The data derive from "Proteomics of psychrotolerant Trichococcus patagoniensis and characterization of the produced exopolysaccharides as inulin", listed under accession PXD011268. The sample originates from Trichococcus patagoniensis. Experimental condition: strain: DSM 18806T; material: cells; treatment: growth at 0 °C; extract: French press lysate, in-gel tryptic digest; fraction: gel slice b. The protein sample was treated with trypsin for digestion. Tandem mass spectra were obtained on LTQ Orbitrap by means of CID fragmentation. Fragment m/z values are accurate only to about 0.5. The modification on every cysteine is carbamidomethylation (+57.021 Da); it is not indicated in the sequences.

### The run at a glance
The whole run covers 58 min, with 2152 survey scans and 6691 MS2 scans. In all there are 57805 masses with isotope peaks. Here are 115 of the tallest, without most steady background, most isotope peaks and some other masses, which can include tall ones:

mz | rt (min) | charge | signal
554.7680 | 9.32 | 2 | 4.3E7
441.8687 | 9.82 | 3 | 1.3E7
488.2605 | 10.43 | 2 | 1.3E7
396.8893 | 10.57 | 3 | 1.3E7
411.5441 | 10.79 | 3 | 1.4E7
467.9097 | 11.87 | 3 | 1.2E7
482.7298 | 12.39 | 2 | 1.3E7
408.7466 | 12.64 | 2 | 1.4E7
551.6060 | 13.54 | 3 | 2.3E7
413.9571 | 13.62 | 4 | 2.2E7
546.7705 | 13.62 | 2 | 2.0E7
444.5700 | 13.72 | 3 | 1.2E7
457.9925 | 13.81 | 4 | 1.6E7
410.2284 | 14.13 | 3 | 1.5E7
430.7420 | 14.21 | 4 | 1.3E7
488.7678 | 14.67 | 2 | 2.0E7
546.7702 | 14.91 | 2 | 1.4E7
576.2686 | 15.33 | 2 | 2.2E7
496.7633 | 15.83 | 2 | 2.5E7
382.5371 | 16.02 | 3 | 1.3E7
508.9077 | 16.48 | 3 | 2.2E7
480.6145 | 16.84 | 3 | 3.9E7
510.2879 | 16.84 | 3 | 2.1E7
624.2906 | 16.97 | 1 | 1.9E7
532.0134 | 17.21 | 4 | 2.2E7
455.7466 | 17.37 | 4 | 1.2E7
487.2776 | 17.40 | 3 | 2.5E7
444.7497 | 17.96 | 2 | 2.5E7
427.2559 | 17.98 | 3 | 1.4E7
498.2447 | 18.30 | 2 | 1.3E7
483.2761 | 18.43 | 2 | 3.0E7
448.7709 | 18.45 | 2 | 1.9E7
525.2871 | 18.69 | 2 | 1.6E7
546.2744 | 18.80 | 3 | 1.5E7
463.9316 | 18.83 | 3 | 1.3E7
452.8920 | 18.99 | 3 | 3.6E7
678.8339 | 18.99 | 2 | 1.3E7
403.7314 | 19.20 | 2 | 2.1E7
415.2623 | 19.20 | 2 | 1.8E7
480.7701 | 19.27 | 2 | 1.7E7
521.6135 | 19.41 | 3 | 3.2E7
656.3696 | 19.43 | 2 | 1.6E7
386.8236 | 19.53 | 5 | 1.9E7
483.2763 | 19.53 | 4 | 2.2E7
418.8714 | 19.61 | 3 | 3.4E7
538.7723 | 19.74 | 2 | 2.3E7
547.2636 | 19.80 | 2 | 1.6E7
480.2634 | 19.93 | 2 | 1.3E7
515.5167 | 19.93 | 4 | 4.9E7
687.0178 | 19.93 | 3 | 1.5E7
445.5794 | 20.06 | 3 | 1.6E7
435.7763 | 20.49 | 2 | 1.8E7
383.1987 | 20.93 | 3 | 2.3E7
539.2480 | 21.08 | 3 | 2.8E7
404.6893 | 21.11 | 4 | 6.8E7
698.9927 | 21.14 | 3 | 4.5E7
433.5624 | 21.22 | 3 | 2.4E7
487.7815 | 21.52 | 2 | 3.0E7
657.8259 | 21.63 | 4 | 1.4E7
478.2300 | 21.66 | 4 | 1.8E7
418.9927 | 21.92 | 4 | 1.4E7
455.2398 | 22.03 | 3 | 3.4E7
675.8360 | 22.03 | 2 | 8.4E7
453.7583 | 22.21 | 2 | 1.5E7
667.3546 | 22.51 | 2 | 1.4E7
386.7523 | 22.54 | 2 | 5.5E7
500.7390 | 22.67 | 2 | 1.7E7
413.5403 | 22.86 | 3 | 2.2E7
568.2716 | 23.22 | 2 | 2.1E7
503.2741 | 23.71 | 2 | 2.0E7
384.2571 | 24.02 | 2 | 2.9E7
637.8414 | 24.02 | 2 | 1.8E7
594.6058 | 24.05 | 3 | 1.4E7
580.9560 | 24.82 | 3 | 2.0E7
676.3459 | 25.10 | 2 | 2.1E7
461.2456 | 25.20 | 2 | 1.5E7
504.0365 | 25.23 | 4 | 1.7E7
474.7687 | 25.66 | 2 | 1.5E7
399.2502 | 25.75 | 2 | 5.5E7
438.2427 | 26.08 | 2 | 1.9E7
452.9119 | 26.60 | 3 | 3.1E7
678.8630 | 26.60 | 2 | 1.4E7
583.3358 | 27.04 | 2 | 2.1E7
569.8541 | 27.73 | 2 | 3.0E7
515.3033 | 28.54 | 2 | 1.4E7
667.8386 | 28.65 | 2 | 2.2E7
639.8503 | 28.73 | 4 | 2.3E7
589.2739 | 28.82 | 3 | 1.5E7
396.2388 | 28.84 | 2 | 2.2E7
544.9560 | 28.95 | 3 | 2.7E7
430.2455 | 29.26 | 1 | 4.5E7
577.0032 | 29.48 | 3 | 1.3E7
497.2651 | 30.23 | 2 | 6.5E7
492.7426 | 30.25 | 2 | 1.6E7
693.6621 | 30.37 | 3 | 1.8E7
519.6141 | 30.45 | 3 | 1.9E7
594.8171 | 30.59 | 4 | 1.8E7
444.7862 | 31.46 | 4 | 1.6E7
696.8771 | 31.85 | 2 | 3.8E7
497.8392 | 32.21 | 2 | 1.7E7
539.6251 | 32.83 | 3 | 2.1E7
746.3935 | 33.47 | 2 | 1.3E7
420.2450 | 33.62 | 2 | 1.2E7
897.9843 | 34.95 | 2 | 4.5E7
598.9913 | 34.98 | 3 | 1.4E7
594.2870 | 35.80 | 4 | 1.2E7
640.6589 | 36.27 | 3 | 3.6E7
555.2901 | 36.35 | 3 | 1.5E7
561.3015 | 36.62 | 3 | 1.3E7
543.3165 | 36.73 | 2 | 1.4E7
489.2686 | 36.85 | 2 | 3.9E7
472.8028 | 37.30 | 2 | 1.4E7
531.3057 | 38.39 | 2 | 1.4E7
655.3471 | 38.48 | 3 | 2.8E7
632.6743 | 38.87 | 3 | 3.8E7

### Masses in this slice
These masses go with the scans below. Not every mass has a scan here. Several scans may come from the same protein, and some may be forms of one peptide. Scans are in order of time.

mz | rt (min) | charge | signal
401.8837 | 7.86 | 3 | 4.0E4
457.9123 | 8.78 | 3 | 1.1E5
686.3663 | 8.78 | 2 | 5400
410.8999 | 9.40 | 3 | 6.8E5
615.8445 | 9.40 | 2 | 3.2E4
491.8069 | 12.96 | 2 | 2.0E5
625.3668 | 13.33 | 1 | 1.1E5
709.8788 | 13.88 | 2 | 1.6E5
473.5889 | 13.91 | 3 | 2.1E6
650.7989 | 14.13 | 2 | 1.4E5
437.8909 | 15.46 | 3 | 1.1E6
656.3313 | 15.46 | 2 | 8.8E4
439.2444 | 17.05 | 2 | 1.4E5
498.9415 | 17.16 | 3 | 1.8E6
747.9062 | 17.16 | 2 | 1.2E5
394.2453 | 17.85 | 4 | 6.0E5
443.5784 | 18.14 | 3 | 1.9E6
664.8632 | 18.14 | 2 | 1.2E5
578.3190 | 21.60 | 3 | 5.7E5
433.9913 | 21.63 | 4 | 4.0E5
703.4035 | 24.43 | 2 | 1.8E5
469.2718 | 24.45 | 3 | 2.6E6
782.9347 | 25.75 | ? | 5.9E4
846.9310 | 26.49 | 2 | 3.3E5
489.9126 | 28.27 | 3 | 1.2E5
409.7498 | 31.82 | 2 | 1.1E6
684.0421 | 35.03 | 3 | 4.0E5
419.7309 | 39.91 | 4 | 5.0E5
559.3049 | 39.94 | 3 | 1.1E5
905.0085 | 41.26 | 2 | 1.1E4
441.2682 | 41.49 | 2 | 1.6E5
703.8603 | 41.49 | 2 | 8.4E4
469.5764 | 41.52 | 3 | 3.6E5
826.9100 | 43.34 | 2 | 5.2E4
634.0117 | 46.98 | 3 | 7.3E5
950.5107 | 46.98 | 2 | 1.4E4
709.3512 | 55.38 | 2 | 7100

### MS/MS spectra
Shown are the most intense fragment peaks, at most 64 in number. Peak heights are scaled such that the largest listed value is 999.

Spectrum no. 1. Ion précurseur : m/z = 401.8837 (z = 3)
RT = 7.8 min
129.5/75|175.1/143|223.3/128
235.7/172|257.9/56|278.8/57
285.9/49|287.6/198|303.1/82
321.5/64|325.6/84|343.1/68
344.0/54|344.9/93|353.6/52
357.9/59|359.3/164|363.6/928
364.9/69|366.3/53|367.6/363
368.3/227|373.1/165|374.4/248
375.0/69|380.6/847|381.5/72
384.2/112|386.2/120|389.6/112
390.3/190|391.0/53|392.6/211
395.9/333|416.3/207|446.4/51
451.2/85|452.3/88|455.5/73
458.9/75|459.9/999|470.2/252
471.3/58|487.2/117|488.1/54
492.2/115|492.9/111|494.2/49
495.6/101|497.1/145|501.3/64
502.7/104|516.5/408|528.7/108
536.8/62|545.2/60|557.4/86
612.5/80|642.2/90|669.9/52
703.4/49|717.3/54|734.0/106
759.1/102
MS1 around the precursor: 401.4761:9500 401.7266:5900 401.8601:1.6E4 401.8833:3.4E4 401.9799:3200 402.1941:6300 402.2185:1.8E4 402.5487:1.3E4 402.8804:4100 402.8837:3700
Fragment annotation: 175.1 y(1) +R, 303.1 y(2) +K, 374.4 y(3) +A, 223.3 y(4)(2+) +A, 287.6 y(5)(2+) +E, 703.4 y(6) +E, 459.9 y(8)(2+) +SK, 516.5 y(9)(2+) +L, 363.6 y(10)(3+) +G, 373.1 b(4), 501.3 b(5) +K, 759.1 b(7) +EE, 380.6 b(7)(2+), 395.9 prec-H2O(3+)
Putative peptide: N(deam)GLSKEEAAKR [95%]
From: P-type Ca(2+) transporter (C8U37_10563, A0A2T5IMW7)

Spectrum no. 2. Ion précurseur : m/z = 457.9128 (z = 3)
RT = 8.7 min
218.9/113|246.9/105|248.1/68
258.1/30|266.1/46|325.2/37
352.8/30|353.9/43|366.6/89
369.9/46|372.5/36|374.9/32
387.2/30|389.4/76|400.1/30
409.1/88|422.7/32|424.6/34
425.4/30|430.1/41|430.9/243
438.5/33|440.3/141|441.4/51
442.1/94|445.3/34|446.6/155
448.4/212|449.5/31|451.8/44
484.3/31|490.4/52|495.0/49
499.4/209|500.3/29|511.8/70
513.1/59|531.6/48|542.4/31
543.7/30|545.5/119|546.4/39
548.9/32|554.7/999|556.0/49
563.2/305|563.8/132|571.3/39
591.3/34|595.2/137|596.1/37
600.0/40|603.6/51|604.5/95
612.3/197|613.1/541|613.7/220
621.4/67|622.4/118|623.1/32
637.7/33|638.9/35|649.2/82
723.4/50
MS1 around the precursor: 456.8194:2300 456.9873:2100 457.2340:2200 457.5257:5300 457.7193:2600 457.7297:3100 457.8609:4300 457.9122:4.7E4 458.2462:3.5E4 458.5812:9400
Fragment annotation: 595.2 y(5), 430.9 y(7)(2+) +HK, 499.4 y(8)(2+) +H, 563.2 y(9)(2+) +Q, 246.9 b(2) +FV, 374.9 b(3) +Q, 649.2 b(5) +HH, 613.7 b(10)(2+), 218.9 a(2), 409.1 y(10)(3+) or b(10)(3+), 596.1 y(5)+i
Putative peptide: FVQHHKATFEK [99%]
From: ATP-dependent RNA helicase DbpA (dbpA, A0A2T5IB93)

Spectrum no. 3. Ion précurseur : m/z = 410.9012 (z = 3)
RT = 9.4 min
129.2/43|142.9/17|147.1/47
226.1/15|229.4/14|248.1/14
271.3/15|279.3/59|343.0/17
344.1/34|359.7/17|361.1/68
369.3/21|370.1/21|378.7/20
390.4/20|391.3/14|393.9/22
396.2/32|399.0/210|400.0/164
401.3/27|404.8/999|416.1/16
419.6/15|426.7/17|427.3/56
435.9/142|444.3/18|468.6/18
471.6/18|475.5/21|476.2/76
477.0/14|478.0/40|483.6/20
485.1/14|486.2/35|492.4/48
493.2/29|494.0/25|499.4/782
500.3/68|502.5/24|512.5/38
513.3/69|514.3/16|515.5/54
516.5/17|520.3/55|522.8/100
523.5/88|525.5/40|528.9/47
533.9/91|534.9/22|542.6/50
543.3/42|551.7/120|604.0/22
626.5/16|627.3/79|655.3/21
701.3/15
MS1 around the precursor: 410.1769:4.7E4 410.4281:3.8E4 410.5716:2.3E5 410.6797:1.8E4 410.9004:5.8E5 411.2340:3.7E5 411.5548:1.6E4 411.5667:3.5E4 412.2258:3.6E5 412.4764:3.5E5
Fragment annotation: 147.1 y(1) +K, 476.2 y(4) +DIT, 513.3 b(4), 627.3 b(5) +N, 435.9 b(7)(2+) +KD, 492.4 b(8)(2+) +I, 533.9 b(9)-H2O(2+), 404.8 prec-H2O(3+), 514.3 b(4)+i
Putative peptide: NRELNKDITK [99%]
From: ATP-dependent RNA helicase DbpA (dbpA, A0A2T5IB93)

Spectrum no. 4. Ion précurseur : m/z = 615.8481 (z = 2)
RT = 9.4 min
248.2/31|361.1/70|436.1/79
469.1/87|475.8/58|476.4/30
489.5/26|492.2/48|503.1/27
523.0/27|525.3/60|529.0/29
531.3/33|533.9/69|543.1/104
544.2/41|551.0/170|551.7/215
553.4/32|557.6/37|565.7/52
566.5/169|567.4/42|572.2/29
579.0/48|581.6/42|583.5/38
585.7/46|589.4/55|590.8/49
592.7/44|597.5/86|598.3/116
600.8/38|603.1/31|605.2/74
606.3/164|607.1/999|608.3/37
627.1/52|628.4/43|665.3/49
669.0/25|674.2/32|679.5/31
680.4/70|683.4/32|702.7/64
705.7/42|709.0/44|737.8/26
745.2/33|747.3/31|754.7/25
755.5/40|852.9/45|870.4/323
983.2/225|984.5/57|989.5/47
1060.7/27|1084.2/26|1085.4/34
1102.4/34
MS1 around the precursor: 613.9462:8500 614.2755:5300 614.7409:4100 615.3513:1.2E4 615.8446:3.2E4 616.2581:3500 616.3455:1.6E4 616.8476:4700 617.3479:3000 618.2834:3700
Fragment annotation: 248.2 y(2) +TK, 361.1 y(3) +I, 627.1 b(5), 870.4 b(7) +KD, 983.2 b(8) +I, 543.1 b(9)(2+) +T, 607.1 prec-H2O(2+)
Putative peptide: NRELNKDITK [90%]
From: ATP-dependent RNA helicase DbpA (dbpA, A0A2T5IB93)

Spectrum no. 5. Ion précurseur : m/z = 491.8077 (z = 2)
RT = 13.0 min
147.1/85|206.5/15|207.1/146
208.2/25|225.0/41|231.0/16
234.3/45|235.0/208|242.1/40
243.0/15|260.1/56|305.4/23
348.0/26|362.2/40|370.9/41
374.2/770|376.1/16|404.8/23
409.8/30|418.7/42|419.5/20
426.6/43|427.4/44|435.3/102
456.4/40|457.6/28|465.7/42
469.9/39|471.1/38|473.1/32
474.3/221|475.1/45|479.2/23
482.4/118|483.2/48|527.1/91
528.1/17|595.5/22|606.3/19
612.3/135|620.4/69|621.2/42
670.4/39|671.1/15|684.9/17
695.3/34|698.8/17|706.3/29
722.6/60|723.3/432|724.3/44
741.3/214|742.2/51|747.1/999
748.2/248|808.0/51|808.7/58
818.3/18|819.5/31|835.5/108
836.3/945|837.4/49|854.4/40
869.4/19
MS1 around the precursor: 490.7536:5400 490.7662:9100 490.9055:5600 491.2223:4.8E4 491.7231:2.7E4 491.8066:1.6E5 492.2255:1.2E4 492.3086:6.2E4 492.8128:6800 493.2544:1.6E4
Fragment annotation: 147.1 y(1) +K, 260.1 y(2) +I, 612.3 y(5) +RPV, 741.3 y(6) +E, 435.3 y(7)(2+) +Q, 527.1 b(4), 723.3 b(6) +PV, 836.3 b(7) +I, 225.0 b(2)-NH3, 606.3 b(5)-H2O, 706.3 b(6)-NH3, 819.5 b(7)-NH3, 695.3 a(6), 528.1 b(4)+i, 742.2 y(6)+i, 837.4 b(7)+i
Putative peptide: LQERPVIK [99%]
From: ATP-dependent RNA helicase DbpA (dbpA, A0A2T5IB93)

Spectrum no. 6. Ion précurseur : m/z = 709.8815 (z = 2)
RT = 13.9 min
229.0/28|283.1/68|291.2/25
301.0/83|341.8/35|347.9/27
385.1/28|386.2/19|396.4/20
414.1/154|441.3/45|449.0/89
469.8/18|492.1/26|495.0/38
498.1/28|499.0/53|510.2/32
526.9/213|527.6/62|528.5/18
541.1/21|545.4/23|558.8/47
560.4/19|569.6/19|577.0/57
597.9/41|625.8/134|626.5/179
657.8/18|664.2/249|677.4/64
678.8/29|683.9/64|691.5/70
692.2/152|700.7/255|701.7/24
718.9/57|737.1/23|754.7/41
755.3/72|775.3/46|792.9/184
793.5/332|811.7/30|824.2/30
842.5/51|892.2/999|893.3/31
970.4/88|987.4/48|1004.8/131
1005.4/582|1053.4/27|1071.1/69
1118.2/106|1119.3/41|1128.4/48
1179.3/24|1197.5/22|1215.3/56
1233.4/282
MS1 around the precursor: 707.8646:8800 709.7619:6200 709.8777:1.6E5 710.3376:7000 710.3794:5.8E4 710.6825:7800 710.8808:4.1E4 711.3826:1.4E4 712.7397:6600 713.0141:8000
Fragment annotation: 291.2 y(3) +SGK, 347.9 y(4) +G, 449.0 y(5) +T, 577.0 y(6) +Q, 664.2 y(7) +S, 793.5 y(8) +E, 892.2 y(9) +V, 1005.4 y(10) +I, 1118.2 y(11) +I, 1233.4 y(12) +D, 301.0 b(3) +GKD, 414.1 b(4) +I, 526.9 b(5) +I, 626.5 b(6) +V, 755.3 b(7) +E, 842.5 b(8) +S, 970.4 b(9) +Q, 1128.4 b(11) +TG, 775.3 y(8)-H2O, 987.4 y(10)-H2O, 283.1 b(3)-H2O, 510.2 b(5)-NH3, 824.2 b(8)-H2O, 1053.4 b(10)-H2O, 1197.5 b(12)-H2O, 499.0 a(5), 700.7 prec-H2O(2+), 893.3 y(9)+i, 1119.3 y(11)+i
Putative peptide: GKDIIVESQTGSGK [99%]
From: ATP-dependent RNA helicase DbpA (dbpA, A0A2T5IB93)

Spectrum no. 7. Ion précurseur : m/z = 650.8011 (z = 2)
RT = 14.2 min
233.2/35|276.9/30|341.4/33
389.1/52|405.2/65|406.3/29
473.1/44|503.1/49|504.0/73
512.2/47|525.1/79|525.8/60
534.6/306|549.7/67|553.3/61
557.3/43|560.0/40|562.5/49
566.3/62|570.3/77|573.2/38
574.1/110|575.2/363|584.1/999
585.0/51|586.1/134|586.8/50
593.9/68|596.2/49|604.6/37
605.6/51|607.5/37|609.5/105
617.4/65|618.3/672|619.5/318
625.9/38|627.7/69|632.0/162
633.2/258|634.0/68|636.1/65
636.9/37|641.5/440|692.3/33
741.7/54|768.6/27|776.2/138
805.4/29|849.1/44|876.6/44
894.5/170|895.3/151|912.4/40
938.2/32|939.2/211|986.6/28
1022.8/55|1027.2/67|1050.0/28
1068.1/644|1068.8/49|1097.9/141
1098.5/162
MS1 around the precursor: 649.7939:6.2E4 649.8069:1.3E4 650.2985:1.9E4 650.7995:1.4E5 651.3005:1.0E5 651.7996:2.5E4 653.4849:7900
Fragment annotation: 233.2 y(2) +VD, 525.1 y(4) +YE, 912.4 y(8), 1027.2 y(9) +D, 1098.5 y(10) +A, 389.1 b(4), 574.1 b(6) +GK, 776.2 b(8) +TT, 939.2 b(9) +Y, 1068.1 b(10) +E, 534.6 b(10)(2+), 584.1 b(11)(2+) +V, 641.5 prec-H2O(2+)
Putative peptide: TTADGKTTYEVD [99%]
From: Type IV pilus assembly protein PilA (C8U37_102107, A0A2T5IQA4)

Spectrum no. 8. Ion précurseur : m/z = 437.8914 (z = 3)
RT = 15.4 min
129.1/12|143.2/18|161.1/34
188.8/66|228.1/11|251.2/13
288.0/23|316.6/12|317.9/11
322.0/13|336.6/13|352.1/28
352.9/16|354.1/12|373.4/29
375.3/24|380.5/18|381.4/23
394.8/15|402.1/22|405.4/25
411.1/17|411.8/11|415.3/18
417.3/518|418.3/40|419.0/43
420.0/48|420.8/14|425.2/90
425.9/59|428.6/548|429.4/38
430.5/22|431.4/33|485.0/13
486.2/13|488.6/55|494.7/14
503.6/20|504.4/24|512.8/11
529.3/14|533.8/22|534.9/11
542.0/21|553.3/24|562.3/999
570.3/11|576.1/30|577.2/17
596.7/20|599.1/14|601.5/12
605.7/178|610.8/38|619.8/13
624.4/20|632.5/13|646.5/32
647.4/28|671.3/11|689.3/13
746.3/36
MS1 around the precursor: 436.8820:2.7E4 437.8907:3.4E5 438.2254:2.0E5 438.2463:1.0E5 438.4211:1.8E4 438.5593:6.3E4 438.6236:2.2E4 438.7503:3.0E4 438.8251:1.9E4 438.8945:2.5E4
Fragment annotation: 417.3 y(3) +ELR, 431.4 y(7)(2+), 562.3 y(9)(2+) +FD, 605.7 y(10)(2+) +S, 161.1 a(2), 418.3 y(3)+i
Putative peptide: TSFDTQKSELR [99%]
From: ATP-dependent RNA helicase DbpA (dbpA, A0A2T5IB93)

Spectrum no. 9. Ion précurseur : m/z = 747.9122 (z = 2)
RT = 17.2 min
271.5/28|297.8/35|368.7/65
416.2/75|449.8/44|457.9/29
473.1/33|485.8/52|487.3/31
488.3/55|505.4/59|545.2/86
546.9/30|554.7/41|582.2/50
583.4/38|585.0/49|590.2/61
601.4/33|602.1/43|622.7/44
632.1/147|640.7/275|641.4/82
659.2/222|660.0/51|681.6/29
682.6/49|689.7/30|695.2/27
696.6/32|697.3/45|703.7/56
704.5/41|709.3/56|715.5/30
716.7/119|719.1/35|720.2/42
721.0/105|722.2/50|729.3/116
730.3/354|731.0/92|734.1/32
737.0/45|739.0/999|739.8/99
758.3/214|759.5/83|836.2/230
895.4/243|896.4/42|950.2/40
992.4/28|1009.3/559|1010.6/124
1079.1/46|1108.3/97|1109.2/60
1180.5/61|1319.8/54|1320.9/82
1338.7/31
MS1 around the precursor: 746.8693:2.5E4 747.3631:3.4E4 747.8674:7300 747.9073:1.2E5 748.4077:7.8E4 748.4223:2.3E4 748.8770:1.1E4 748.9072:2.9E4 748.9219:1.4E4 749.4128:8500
Fragment annotation: 416.2 y(3) +QIR, 545.2 y(4) +E, 659.2 y(5) +N, 758.3 y(6) +V, 895.4 y(7) +H, 1009.3 y(8) +N, 1108.3 y(9) +V, 554.7 y(9)(2+), 640.7 y(11)(2+) +TA, 836.2 b(8), 950.2 b(9) +N, 992.4 y(8)-NH3, 582.2 b(6)-H2O, 720.2 b(7)-NH3, 709.3 a(7), 739.0 prec-H2O(2+), 660.0 y(5)+i, 759.5 y(6)+i, 896.4 y(7)+i, 1109.2 y(9)+i
Putative peptide: LTTAVNHVNEQIR [99%]
From: Rqc2 homolog RqcH (rqcH, A0A2T5IL44)

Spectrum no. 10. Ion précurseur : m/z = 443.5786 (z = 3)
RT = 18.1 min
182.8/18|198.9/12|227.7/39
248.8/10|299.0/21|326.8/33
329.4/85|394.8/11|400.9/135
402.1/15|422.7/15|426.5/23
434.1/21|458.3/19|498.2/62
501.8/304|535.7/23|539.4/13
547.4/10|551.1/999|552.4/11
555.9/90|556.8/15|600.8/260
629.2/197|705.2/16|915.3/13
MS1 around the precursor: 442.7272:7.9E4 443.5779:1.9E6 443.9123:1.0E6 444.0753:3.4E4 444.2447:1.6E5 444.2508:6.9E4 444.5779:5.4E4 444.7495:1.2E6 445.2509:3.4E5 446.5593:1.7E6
Fragment annotation: 705.2 y(6), 915.3 y(8) +PI, 501.8 y(9)(2+) +S, 551.1 y(10)(2+) +V, 600.8 y(11)(2+) +V, 629.2 y(12)(2+) +G, 326.8 b(4), 299.0 a(4)
Putative peptide: AGVVSPITDADRK [99%]
From: P-type Ca(2+) transporter (C8U37_10563, A0A2T5IMW7)

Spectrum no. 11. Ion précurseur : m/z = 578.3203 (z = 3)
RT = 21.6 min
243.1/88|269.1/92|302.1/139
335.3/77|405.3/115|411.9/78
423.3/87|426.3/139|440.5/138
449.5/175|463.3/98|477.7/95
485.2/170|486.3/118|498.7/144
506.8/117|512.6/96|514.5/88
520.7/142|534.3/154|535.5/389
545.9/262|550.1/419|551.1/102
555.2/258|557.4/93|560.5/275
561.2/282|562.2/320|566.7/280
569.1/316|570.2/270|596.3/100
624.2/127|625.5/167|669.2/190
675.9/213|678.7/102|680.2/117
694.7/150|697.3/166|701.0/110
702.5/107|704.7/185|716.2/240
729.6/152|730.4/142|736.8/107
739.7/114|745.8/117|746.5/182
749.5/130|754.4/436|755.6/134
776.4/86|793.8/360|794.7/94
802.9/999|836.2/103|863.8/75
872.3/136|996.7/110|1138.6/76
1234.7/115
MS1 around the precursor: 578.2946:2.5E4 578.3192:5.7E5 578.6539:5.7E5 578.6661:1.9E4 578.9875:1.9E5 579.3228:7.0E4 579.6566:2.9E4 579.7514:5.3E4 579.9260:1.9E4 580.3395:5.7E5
Fragment annotation: 624.2 y(5), 520.7 y(9)(2+), 569.1 y(10)(2+) +P, 669.2 y(12)(2+) +AK, 697.3 y(13)(2+) +G, 754.4 y(14)(2+) +N, 802.9 y(15)(2+) +P, 535.5 y(15)(3+), 596.3 b(6), 449.5 b(9)(2+) +PGF, 996.7 b(10) +V, 498.7 b(10)(2+), 555.2 b(11)(2+) +I, 730.4 b(14)(2+) +YEG, 793.8 b(15)(2+) +Q
Putative peptide: KPNGAKPGFVIYEGQK [99%]
From: Rqc2 homolog RqcH (rqcH, A0A2T5IL44)

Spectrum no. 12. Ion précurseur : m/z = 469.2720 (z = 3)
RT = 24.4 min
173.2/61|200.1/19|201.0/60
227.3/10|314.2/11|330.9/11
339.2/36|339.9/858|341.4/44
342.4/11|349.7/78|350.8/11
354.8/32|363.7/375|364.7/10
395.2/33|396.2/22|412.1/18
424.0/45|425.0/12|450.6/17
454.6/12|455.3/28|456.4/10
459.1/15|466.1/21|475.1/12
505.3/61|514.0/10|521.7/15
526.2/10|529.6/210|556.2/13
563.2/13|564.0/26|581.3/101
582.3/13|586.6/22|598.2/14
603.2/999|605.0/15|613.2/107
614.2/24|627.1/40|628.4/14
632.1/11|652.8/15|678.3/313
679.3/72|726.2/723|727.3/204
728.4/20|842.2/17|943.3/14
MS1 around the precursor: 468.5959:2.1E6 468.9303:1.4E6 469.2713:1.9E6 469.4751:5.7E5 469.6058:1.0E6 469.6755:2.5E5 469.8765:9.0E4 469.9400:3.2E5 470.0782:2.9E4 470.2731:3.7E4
Fragment annotation: 603.2 y(10)(2+), 201.0 b(2) +TV, 173.2 a(2)
Putative peptide: TVYVTPDKELIK [90%]
From: Rqc2 homolog RqcH (rqcH, A0A2T5IL44)

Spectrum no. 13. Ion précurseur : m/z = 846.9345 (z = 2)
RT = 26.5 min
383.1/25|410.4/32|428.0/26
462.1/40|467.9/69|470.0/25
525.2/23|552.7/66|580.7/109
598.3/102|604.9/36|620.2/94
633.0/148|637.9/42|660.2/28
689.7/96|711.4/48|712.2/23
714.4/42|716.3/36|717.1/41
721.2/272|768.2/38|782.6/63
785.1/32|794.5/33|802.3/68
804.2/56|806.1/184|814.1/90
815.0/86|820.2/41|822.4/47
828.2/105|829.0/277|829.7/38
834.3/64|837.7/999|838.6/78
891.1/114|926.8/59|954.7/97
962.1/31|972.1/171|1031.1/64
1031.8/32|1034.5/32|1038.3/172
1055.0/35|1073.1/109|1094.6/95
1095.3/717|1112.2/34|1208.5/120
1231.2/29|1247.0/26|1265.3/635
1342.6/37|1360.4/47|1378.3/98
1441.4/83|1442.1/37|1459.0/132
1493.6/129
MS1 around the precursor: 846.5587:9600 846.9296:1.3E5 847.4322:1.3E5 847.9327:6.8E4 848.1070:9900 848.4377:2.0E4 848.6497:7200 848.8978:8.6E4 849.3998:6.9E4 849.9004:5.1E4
Fragment annotation: 462.1 y(4), 620.2 y(6) +GT, 721.2 y(7) +T, 834.3 y(8) +I, 891.1 y(9) +G, 1038.3 y(10) +M(ox), 1095.3 y(11) +G, 1208.5 y(12) +I, 1265.3 y(13) +G, 1378.3 y(14) +I, 689.7 y(14)(2+), 1493.6 y(15) +D, 428.0 b(4), 598.3 b(6) +GI, 802.3 b(8) +GM(ox), 972.1 b(10) +GI, 1073.1 b(11) +T, 1231.2 b(13) +GT, 1360.4 b(14) +E, 467.9 b(5)-NH3, 785.1 b(8)-NH3, 1342.6 b(14)-H2O, 1441.4 b(15)-H2O, 837.7 prec-H2O(2+)
Putative peptide: QADIGIGM(ox)GITGTEVSK [99%]
From: P-type Ca(2+) transporter (C8U37_10563, A0A2T5IMW7)

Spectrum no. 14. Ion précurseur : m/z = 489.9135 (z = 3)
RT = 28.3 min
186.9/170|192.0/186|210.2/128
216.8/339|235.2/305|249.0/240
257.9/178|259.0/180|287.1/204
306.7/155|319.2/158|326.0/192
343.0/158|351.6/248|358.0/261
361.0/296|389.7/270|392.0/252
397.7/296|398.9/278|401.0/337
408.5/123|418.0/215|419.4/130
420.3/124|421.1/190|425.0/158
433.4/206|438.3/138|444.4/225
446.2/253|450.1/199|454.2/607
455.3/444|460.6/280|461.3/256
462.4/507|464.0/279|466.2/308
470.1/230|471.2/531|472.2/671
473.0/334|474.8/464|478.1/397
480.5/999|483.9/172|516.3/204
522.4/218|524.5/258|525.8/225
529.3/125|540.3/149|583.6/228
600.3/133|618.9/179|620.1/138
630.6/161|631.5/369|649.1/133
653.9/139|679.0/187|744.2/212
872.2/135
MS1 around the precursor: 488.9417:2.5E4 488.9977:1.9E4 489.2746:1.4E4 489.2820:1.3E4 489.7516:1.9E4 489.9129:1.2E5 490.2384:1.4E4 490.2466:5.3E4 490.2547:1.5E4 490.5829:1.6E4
Fragment annotation: none
Putative peptide: none found

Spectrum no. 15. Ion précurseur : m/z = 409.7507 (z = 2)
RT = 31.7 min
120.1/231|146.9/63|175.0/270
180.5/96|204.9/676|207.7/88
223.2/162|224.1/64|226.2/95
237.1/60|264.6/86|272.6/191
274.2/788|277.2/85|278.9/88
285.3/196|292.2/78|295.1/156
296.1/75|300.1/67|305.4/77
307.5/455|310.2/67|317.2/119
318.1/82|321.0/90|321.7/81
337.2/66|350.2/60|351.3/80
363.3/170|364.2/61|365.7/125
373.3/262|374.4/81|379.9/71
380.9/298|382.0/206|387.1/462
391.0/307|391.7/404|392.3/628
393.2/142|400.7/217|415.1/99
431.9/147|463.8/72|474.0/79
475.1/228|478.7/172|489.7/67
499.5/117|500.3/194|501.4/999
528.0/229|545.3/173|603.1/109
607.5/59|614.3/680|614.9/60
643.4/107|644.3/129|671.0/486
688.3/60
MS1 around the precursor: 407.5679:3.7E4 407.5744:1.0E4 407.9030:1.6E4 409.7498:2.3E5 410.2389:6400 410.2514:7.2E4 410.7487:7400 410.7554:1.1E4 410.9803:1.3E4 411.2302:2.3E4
Fragment annotation: 175.0 y(1) +R, 274.2 y(2) +V, 387.1 y(3) +I, 501.4 y(4) +N, 614.3 y(5) +L, 307.5 y(5)(2+), 671.0 y(6) +G, 204.9 b(2) +FG, 431.9 b(4) +LN, 545.3 b(5) +I, 644.3 b(6) +V, 300.1 b(3)-H2O, 415.1 b(4)-NH3, 400.7 prec-H2O(2+)
Putative peptide: FGLNIVR [98%]
From: GMP synthase [glutamine-hydrolyzing] (guaA, A0A2T5IMV0)

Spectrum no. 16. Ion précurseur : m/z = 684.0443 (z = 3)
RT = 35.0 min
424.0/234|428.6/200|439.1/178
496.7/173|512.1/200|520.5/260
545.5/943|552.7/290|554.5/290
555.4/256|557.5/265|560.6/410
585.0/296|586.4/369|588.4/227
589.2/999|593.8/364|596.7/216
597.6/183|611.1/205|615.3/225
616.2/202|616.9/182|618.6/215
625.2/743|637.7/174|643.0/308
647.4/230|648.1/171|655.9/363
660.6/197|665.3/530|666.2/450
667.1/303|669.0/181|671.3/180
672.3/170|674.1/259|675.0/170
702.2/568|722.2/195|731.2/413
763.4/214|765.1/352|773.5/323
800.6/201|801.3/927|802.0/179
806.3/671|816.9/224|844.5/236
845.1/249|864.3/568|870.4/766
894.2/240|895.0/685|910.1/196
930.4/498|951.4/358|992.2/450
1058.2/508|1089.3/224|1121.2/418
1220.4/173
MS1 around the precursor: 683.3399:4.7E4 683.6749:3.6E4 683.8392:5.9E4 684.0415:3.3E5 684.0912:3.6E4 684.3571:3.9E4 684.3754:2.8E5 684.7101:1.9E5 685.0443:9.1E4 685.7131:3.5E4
Fragment annotation: 589.2 y(5), 702.2 y(6) +I, 801.3 y(7) +V, 930.4 y(8) +E, 593.8 y(10)(2+) +QQ, 643.0 y(11)(2+) +V, 806.3 y(14)(2+) +PTQ, 870.4 y(15)(2+) +K, 439.1 b(3) +YFK, 765.1 b(6) +PTQ, 864.3 b(7) +V, 992.2 b(8) +Q, 496.7 b(8)(2+), 560.6 b(9)(2+) +Q, 625.2 b(10)(2+) +E, 731.2 b(12)(2+) +VI, 845.1 b(14)(2+) +PM, 722.2 b(12)-H2O(2+)
Putative peptide: YFKPTQVQQEVIPMTLK [99%]
From: ATP-dependent RNA helicase DbpA (dbpA, A0A2T5IB93)

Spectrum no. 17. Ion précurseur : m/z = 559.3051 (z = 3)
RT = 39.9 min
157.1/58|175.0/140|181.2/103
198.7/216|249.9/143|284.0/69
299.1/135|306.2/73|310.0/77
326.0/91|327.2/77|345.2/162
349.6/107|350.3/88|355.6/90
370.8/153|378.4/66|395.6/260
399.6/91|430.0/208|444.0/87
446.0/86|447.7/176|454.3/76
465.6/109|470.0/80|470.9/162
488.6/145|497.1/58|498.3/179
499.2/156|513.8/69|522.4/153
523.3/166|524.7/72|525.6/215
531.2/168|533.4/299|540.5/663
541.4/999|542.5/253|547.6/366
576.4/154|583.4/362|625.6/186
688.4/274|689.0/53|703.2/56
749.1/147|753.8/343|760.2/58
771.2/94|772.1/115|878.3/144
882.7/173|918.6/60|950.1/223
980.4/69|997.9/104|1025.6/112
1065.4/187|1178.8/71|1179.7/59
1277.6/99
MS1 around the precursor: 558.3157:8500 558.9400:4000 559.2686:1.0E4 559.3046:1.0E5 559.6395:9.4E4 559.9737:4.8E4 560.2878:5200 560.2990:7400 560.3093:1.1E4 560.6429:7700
Fragment annotation: 175.0 y(1) +R, 498.3 y(4) +VSH, 249.9 y(4)(2+), 306.2 y(5)(2+) +L, 370.8 y(6)(2+) +E, 1065.4 b(9), 533.4 b(9)(2+), 1178.8 b(10) +L, 918.6 b(8)-H2O, 1277.6 y(11) or b(11), 1179.7 b(10)+i
Putative peptide: IREFGVFSELVSHR [90%]
From: GMP synthase [glutamine-hydrolyzing] (guaA, A0A2T5IMV0)

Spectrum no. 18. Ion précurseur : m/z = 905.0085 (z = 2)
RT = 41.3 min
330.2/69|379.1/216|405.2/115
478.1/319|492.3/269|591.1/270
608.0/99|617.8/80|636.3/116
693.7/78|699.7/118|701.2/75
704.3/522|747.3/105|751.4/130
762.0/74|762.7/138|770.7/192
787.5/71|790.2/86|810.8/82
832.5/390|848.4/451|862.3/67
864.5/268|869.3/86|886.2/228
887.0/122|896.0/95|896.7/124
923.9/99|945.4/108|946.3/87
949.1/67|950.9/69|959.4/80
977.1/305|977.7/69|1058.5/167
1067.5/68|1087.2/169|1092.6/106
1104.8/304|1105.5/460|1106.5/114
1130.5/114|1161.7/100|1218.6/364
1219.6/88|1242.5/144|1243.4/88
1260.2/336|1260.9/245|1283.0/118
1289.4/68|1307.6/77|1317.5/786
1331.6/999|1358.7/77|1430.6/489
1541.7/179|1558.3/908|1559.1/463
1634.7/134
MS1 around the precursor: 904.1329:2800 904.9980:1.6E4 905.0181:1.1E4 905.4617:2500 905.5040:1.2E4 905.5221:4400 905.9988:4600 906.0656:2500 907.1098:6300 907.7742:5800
Fragment annotation: 405.2 y(3) +TER, 492.3 y(4) +S, 591.1 y(5) +V, 704.3 y(6) +I, 832.5 y(7) +Q, 945.4 y(8) +L, 1058.5 y(9) +L, 1260.2 y(11) +SD, 1331.6 y(12) +A, 1430.6 y(13) +V, 1559.1 y(14) +Q, 848.4 y(15)(2+) +H, 379.1 b(3) +IHQ, 478.1 b(4) +V, 636.3 b(6) +AS, 751.4 b(7) +D, 864.5 b(8) +L, 1105.5 b(10) +LQ, 1218.6 b(11) +I, 1317.5 b(12) +V, 1634.7 b(15) +STE, 1242.5 y(11)-H2O, 1541.7 y(14)-NH3, 959.4 b(9)-H2O, 896.0 prec-H2O(2+), 896.7 prec-NH3(2+), 1106.5 b(10)+i, 1219.6 b(11)+i, 1243.4 y(11)-H2O+i
Putative peptide: IHQVASDLLQIVSTER [99%]
From: Rqc2 homolog RqcH (rqcH, A0A2T5IL44)

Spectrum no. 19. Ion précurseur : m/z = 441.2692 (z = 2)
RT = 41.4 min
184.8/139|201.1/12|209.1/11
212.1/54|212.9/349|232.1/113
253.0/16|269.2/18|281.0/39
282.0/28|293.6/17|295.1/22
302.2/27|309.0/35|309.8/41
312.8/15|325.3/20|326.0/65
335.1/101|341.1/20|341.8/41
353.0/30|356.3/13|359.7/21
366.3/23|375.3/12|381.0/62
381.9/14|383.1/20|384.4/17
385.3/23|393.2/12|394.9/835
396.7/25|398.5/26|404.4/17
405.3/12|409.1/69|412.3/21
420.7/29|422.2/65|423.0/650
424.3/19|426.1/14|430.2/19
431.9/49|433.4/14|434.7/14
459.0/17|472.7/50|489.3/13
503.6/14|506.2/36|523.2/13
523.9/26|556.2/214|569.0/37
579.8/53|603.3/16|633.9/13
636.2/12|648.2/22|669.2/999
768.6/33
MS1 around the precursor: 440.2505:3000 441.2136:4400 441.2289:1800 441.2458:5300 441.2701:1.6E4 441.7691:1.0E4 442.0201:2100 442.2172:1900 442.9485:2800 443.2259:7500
Fragment annotation: 409.1 y(3) +SFR, 556.2 y(4) +F, 669.2 y(5) +I, 335.1 y(5)(2+), 212.9 b(2) +IV, 184.8 a(2)
Putative peptide: IVIFSFR [85%]
From: Rqc2 homolog RqcH (rqcH, A0A2T5IL44)

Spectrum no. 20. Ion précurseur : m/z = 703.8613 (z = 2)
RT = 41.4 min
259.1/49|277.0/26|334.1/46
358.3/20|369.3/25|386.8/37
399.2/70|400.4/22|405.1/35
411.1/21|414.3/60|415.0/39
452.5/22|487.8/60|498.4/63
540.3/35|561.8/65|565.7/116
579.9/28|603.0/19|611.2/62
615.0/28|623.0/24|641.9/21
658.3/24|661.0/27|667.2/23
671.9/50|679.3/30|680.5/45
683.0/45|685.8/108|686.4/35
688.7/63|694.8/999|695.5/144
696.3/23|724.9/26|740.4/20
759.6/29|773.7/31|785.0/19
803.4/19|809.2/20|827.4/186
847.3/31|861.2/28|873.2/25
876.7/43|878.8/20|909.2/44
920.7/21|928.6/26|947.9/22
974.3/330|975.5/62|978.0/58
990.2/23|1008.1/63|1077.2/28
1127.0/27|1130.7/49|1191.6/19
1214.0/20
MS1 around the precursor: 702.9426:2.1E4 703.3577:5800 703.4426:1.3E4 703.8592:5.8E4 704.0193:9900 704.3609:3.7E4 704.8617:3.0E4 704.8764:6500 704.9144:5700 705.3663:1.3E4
Fragment annotation: 399.2 y(3) +SHR, 498.4 y(4) +V, 611.2 y(5) +L, 740.4 y(6) +E, 827.4 y(7) +S, 974.3 y(8) +F, 1130.7 y(10) +GV, 565.7 y(10)(2+), 277.0 b(2) +EF, 334.1 b(3) +G, 667.2 b(6) +VFS, 259.1 b(2)-H2O, 415.0 b(4)-H2O, 694.8 prec-H2O(2+), 400.4 y(3)+i
Putative peptide: EFGVFSELVSHR [99%]
From: GMP synthase [glutamine-hydrolyzing] (guaA, A0A2T5IMV0)

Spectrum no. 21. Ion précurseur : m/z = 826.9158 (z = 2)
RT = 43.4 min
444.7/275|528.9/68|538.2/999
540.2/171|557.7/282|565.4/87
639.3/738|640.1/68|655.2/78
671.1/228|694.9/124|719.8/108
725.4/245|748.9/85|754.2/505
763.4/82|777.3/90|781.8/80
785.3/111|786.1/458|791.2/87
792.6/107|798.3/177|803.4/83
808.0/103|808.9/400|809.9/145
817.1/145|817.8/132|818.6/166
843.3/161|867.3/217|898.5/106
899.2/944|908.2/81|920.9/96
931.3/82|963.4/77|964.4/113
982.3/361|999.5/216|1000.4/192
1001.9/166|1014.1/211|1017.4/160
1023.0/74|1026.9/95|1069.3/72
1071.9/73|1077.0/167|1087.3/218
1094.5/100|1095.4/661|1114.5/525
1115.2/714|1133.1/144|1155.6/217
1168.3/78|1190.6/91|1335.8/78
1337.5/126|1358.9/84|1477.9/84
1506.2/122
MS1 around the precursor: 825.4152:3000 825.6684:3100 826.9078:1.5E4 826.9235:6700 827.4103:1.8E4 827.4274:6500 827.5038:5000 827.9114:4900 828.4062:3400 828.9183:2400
Fragment annotation: 538.2 y(4), 639.3 y(5) +T, 754.2 y(6) +D, 867.3 y(7) +L, 982.3 y(8) +D, 1095.4 y(9) +L, 1337.5 y(11) +EI, 671.1 b(6), 786.1 b(7) +D, 899.2 b(8) +L, 1014.1 b(9) +D, 1115.2 b(10) +T, 817.8 prec-H2O(2+)
Putative peptide: SDIEILDLDTPM(ox)FK [99%]
From: GMP synthase [glutamine-hydrolyzing] (guaA, A0A2T5IMV0)

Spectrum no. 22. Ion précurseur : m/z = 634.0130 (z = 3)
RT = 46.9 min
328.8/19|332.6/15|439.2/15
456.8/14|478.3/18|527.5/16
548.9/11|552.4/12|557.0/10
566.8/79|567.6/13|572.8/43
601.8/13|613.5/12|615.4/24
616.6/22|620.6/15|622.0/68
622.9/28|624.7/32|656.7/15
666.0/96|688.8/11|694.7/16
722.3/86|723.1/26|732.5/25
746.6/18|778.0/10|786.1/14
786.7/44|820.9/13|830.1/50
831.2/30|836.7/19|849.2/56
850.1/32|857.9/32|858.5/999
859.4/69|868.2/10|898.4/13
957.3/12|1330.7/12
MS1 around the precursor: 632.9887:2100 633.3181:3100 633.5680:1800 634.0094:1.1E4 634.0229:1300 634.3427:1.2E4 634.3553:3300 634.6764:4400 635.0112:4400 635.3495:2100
Fragment annotation: 615.4 y(10)(2+), 1330.7 y(11) +T, 666.0 y(11)(2+), 786.7 y(13)(2+) +QL, 830.1 y(14)(2+) +S, 858.5 y(15)(2+) +G, 572.8 y(15)(3+), 722.3 y(12)(2+) or b(13)(2+)
Putative peptide: AIGSQLTCIFVDHGLLR [99%]
From: GMP synthase [glutamine-hydrolyzing] (guaA, A0A2T5IMV0)

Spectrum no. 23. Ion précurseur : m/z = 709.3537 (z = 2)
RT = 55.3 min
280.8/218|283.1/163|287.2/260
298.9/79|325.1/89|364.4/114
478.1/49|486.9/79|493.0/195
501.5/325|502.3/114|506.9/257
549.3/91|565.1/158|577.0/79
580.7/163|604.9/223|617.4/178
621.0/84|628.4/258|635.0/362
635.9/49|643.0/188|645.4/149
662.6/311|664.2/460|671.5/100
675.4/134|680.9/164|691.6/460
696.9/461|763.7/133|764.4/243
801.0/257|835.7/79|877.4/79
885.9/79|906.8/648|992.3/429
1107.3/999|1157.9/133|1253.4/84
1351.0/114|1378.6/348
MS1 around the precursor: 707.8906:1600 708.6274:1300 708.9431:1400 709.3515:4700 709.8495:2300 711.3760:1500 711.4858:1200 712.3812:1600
Fragment annotation: 617.4 y(5), 764.4 y(6) +F, 877.4 y(7) +I, 992.3 y(8) +D, 1107.3 y(9) +D, 801.0 b(6), 283.1 a(2), 1253.4 b(10)-H2O or y(10)-NH3
Putative peptide: FYDDIFDELLK [99%]
From: 6-phospho-beta-glucosidase (C8U37_10492, A0A2T5INP3)

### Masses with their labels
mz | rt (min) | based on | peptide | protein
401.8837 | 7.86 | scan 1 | N(deam)GLSKEEAAKR | P-type Ca(2+) transporter (A0A2T5IMW7)
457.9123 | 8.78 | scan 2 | FVQHHKATFEK | dbpA
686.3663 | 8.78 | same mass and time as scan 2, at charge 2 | FVQHHKATFEK | dbpA
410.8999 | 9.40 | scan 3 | NRELNKDITK | dbpA
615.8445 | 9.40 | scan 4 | NRELNKDITK | dbpA
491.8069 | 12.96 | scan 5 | LQERPVIK | dbpA
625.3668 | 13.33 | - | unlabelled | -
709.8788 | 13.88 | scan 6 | GKDIIVESQTGSGK | dbpA
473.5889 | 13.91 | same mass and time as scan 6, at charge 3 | GKDIIVESQTGSGK | dbpA
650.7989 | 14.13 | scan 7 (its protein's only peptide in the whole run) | TTADGKTTYEVD | Type IV pilus assembly protein PilA (A0A2T5IQA4) (rests on one peptide)
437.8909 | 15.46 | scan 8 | TSFDTQKSELR | dbpA
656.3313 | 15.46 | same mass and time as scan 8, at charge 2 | TSFDTQKSELR | dbpA
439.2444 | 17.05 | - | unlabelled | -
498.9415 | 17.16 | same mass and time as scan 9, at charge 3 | LTTAVNHVNEQIR | rqcH
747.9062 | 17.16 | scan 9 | LTTAVNHVNEQIR | rqcH
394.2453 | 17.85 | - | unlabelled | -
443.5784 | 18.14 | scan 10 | AGVVSPITDADRK | P-type Ca(2+) transporter (A0A2T5IMW7)
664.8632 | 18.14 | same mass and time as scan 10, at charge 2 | AGVVSPITDADRK | P-type Ca(2+) transporter (A0A2T5IMW7)
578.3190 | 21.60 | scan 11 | KPNGAKPGFVIYEGQK | rqcH
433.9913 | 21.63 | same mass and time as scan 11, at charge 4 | KPNGAKPGFVIYEGQK | rqcH
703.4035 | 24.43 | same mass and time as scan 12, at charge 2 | TVYVTPDKELIK | rqcH
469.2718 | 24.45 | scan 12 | TVYVTPDKELIK | rqcH
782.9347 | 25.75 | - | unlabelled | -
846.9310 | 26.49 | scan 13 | QADIGIGM(ox)GITGTEVSK | P-type Ca(2+) transporter (A0A2T5IMW7)
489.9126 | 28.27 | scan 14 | unlabelled | -
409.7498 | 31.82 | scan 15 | FGLNIVR | guaA
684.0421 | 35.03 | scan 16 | YFKPTQVQQEVIPMTLK | dbpA
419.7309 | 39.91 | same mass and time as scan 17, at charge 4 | IREFGVFSELVSHR | guaA
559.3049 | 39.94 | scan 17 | IREFGVFSELVSHR | guaA
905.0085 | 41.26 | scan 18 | IHQVASDLLQIVSTER | rqcH
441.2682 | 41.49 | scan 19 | IVIFSFR | rqcH
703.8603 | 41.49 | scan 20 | EFGVFSELVSHR | guaA
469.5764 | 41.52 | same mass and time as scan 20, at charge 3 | EFGVFSELVSHR | guaA
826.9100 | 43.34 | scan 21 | SDIEILDLDTPM(ox)FK | guaA
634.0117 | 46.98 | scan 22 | AIGSQLTCIFVDHGLLR | guaA
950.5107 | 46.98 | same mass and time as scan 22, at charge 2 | AIGSQLTCIFVDHGLLR | guaA
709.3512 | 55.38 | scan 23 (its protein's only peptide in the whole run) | FYDDIFDELLK | 6-phospho-beta-glucosidase (A0A2T5INP3) (rests on one peptide)

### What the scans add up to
- Scans 1, 10 and 13: 3 peptides of P-type Ca(2+) transporter (C8U37_10563, A0A2T5IMW7). These scans cover residues 27-37, 458-470 and 631-647 of its 890 residues.
- Scans 2, 3, 4, 5, 6, 8 and 16: 6 peptides of ATP-dependent RNA helicase DbpA (dbpA, A0A2T5IB93). These scans cover residues 24-54, 110-120, 376-386, 388-395 and 399-408 of its 482 residues.
- Scans 9, 11, 12, 18 and 19: 5 peptides of Rqc2 homolog RqcH (rqcH, A0A2T5IL44). These scans cover residues 99-105, 287-302, 382-394 and 535-562 of its 567 residues.
- Scans 15, 17, 20, 21 and 22: 5 peptides of GMP synthase [glutamine-hydrolyzing] (guaA, A0A2T5IMV0). These scans cover residues 28-41, 113-126, 245-261 and 276-282 of its 517 residues.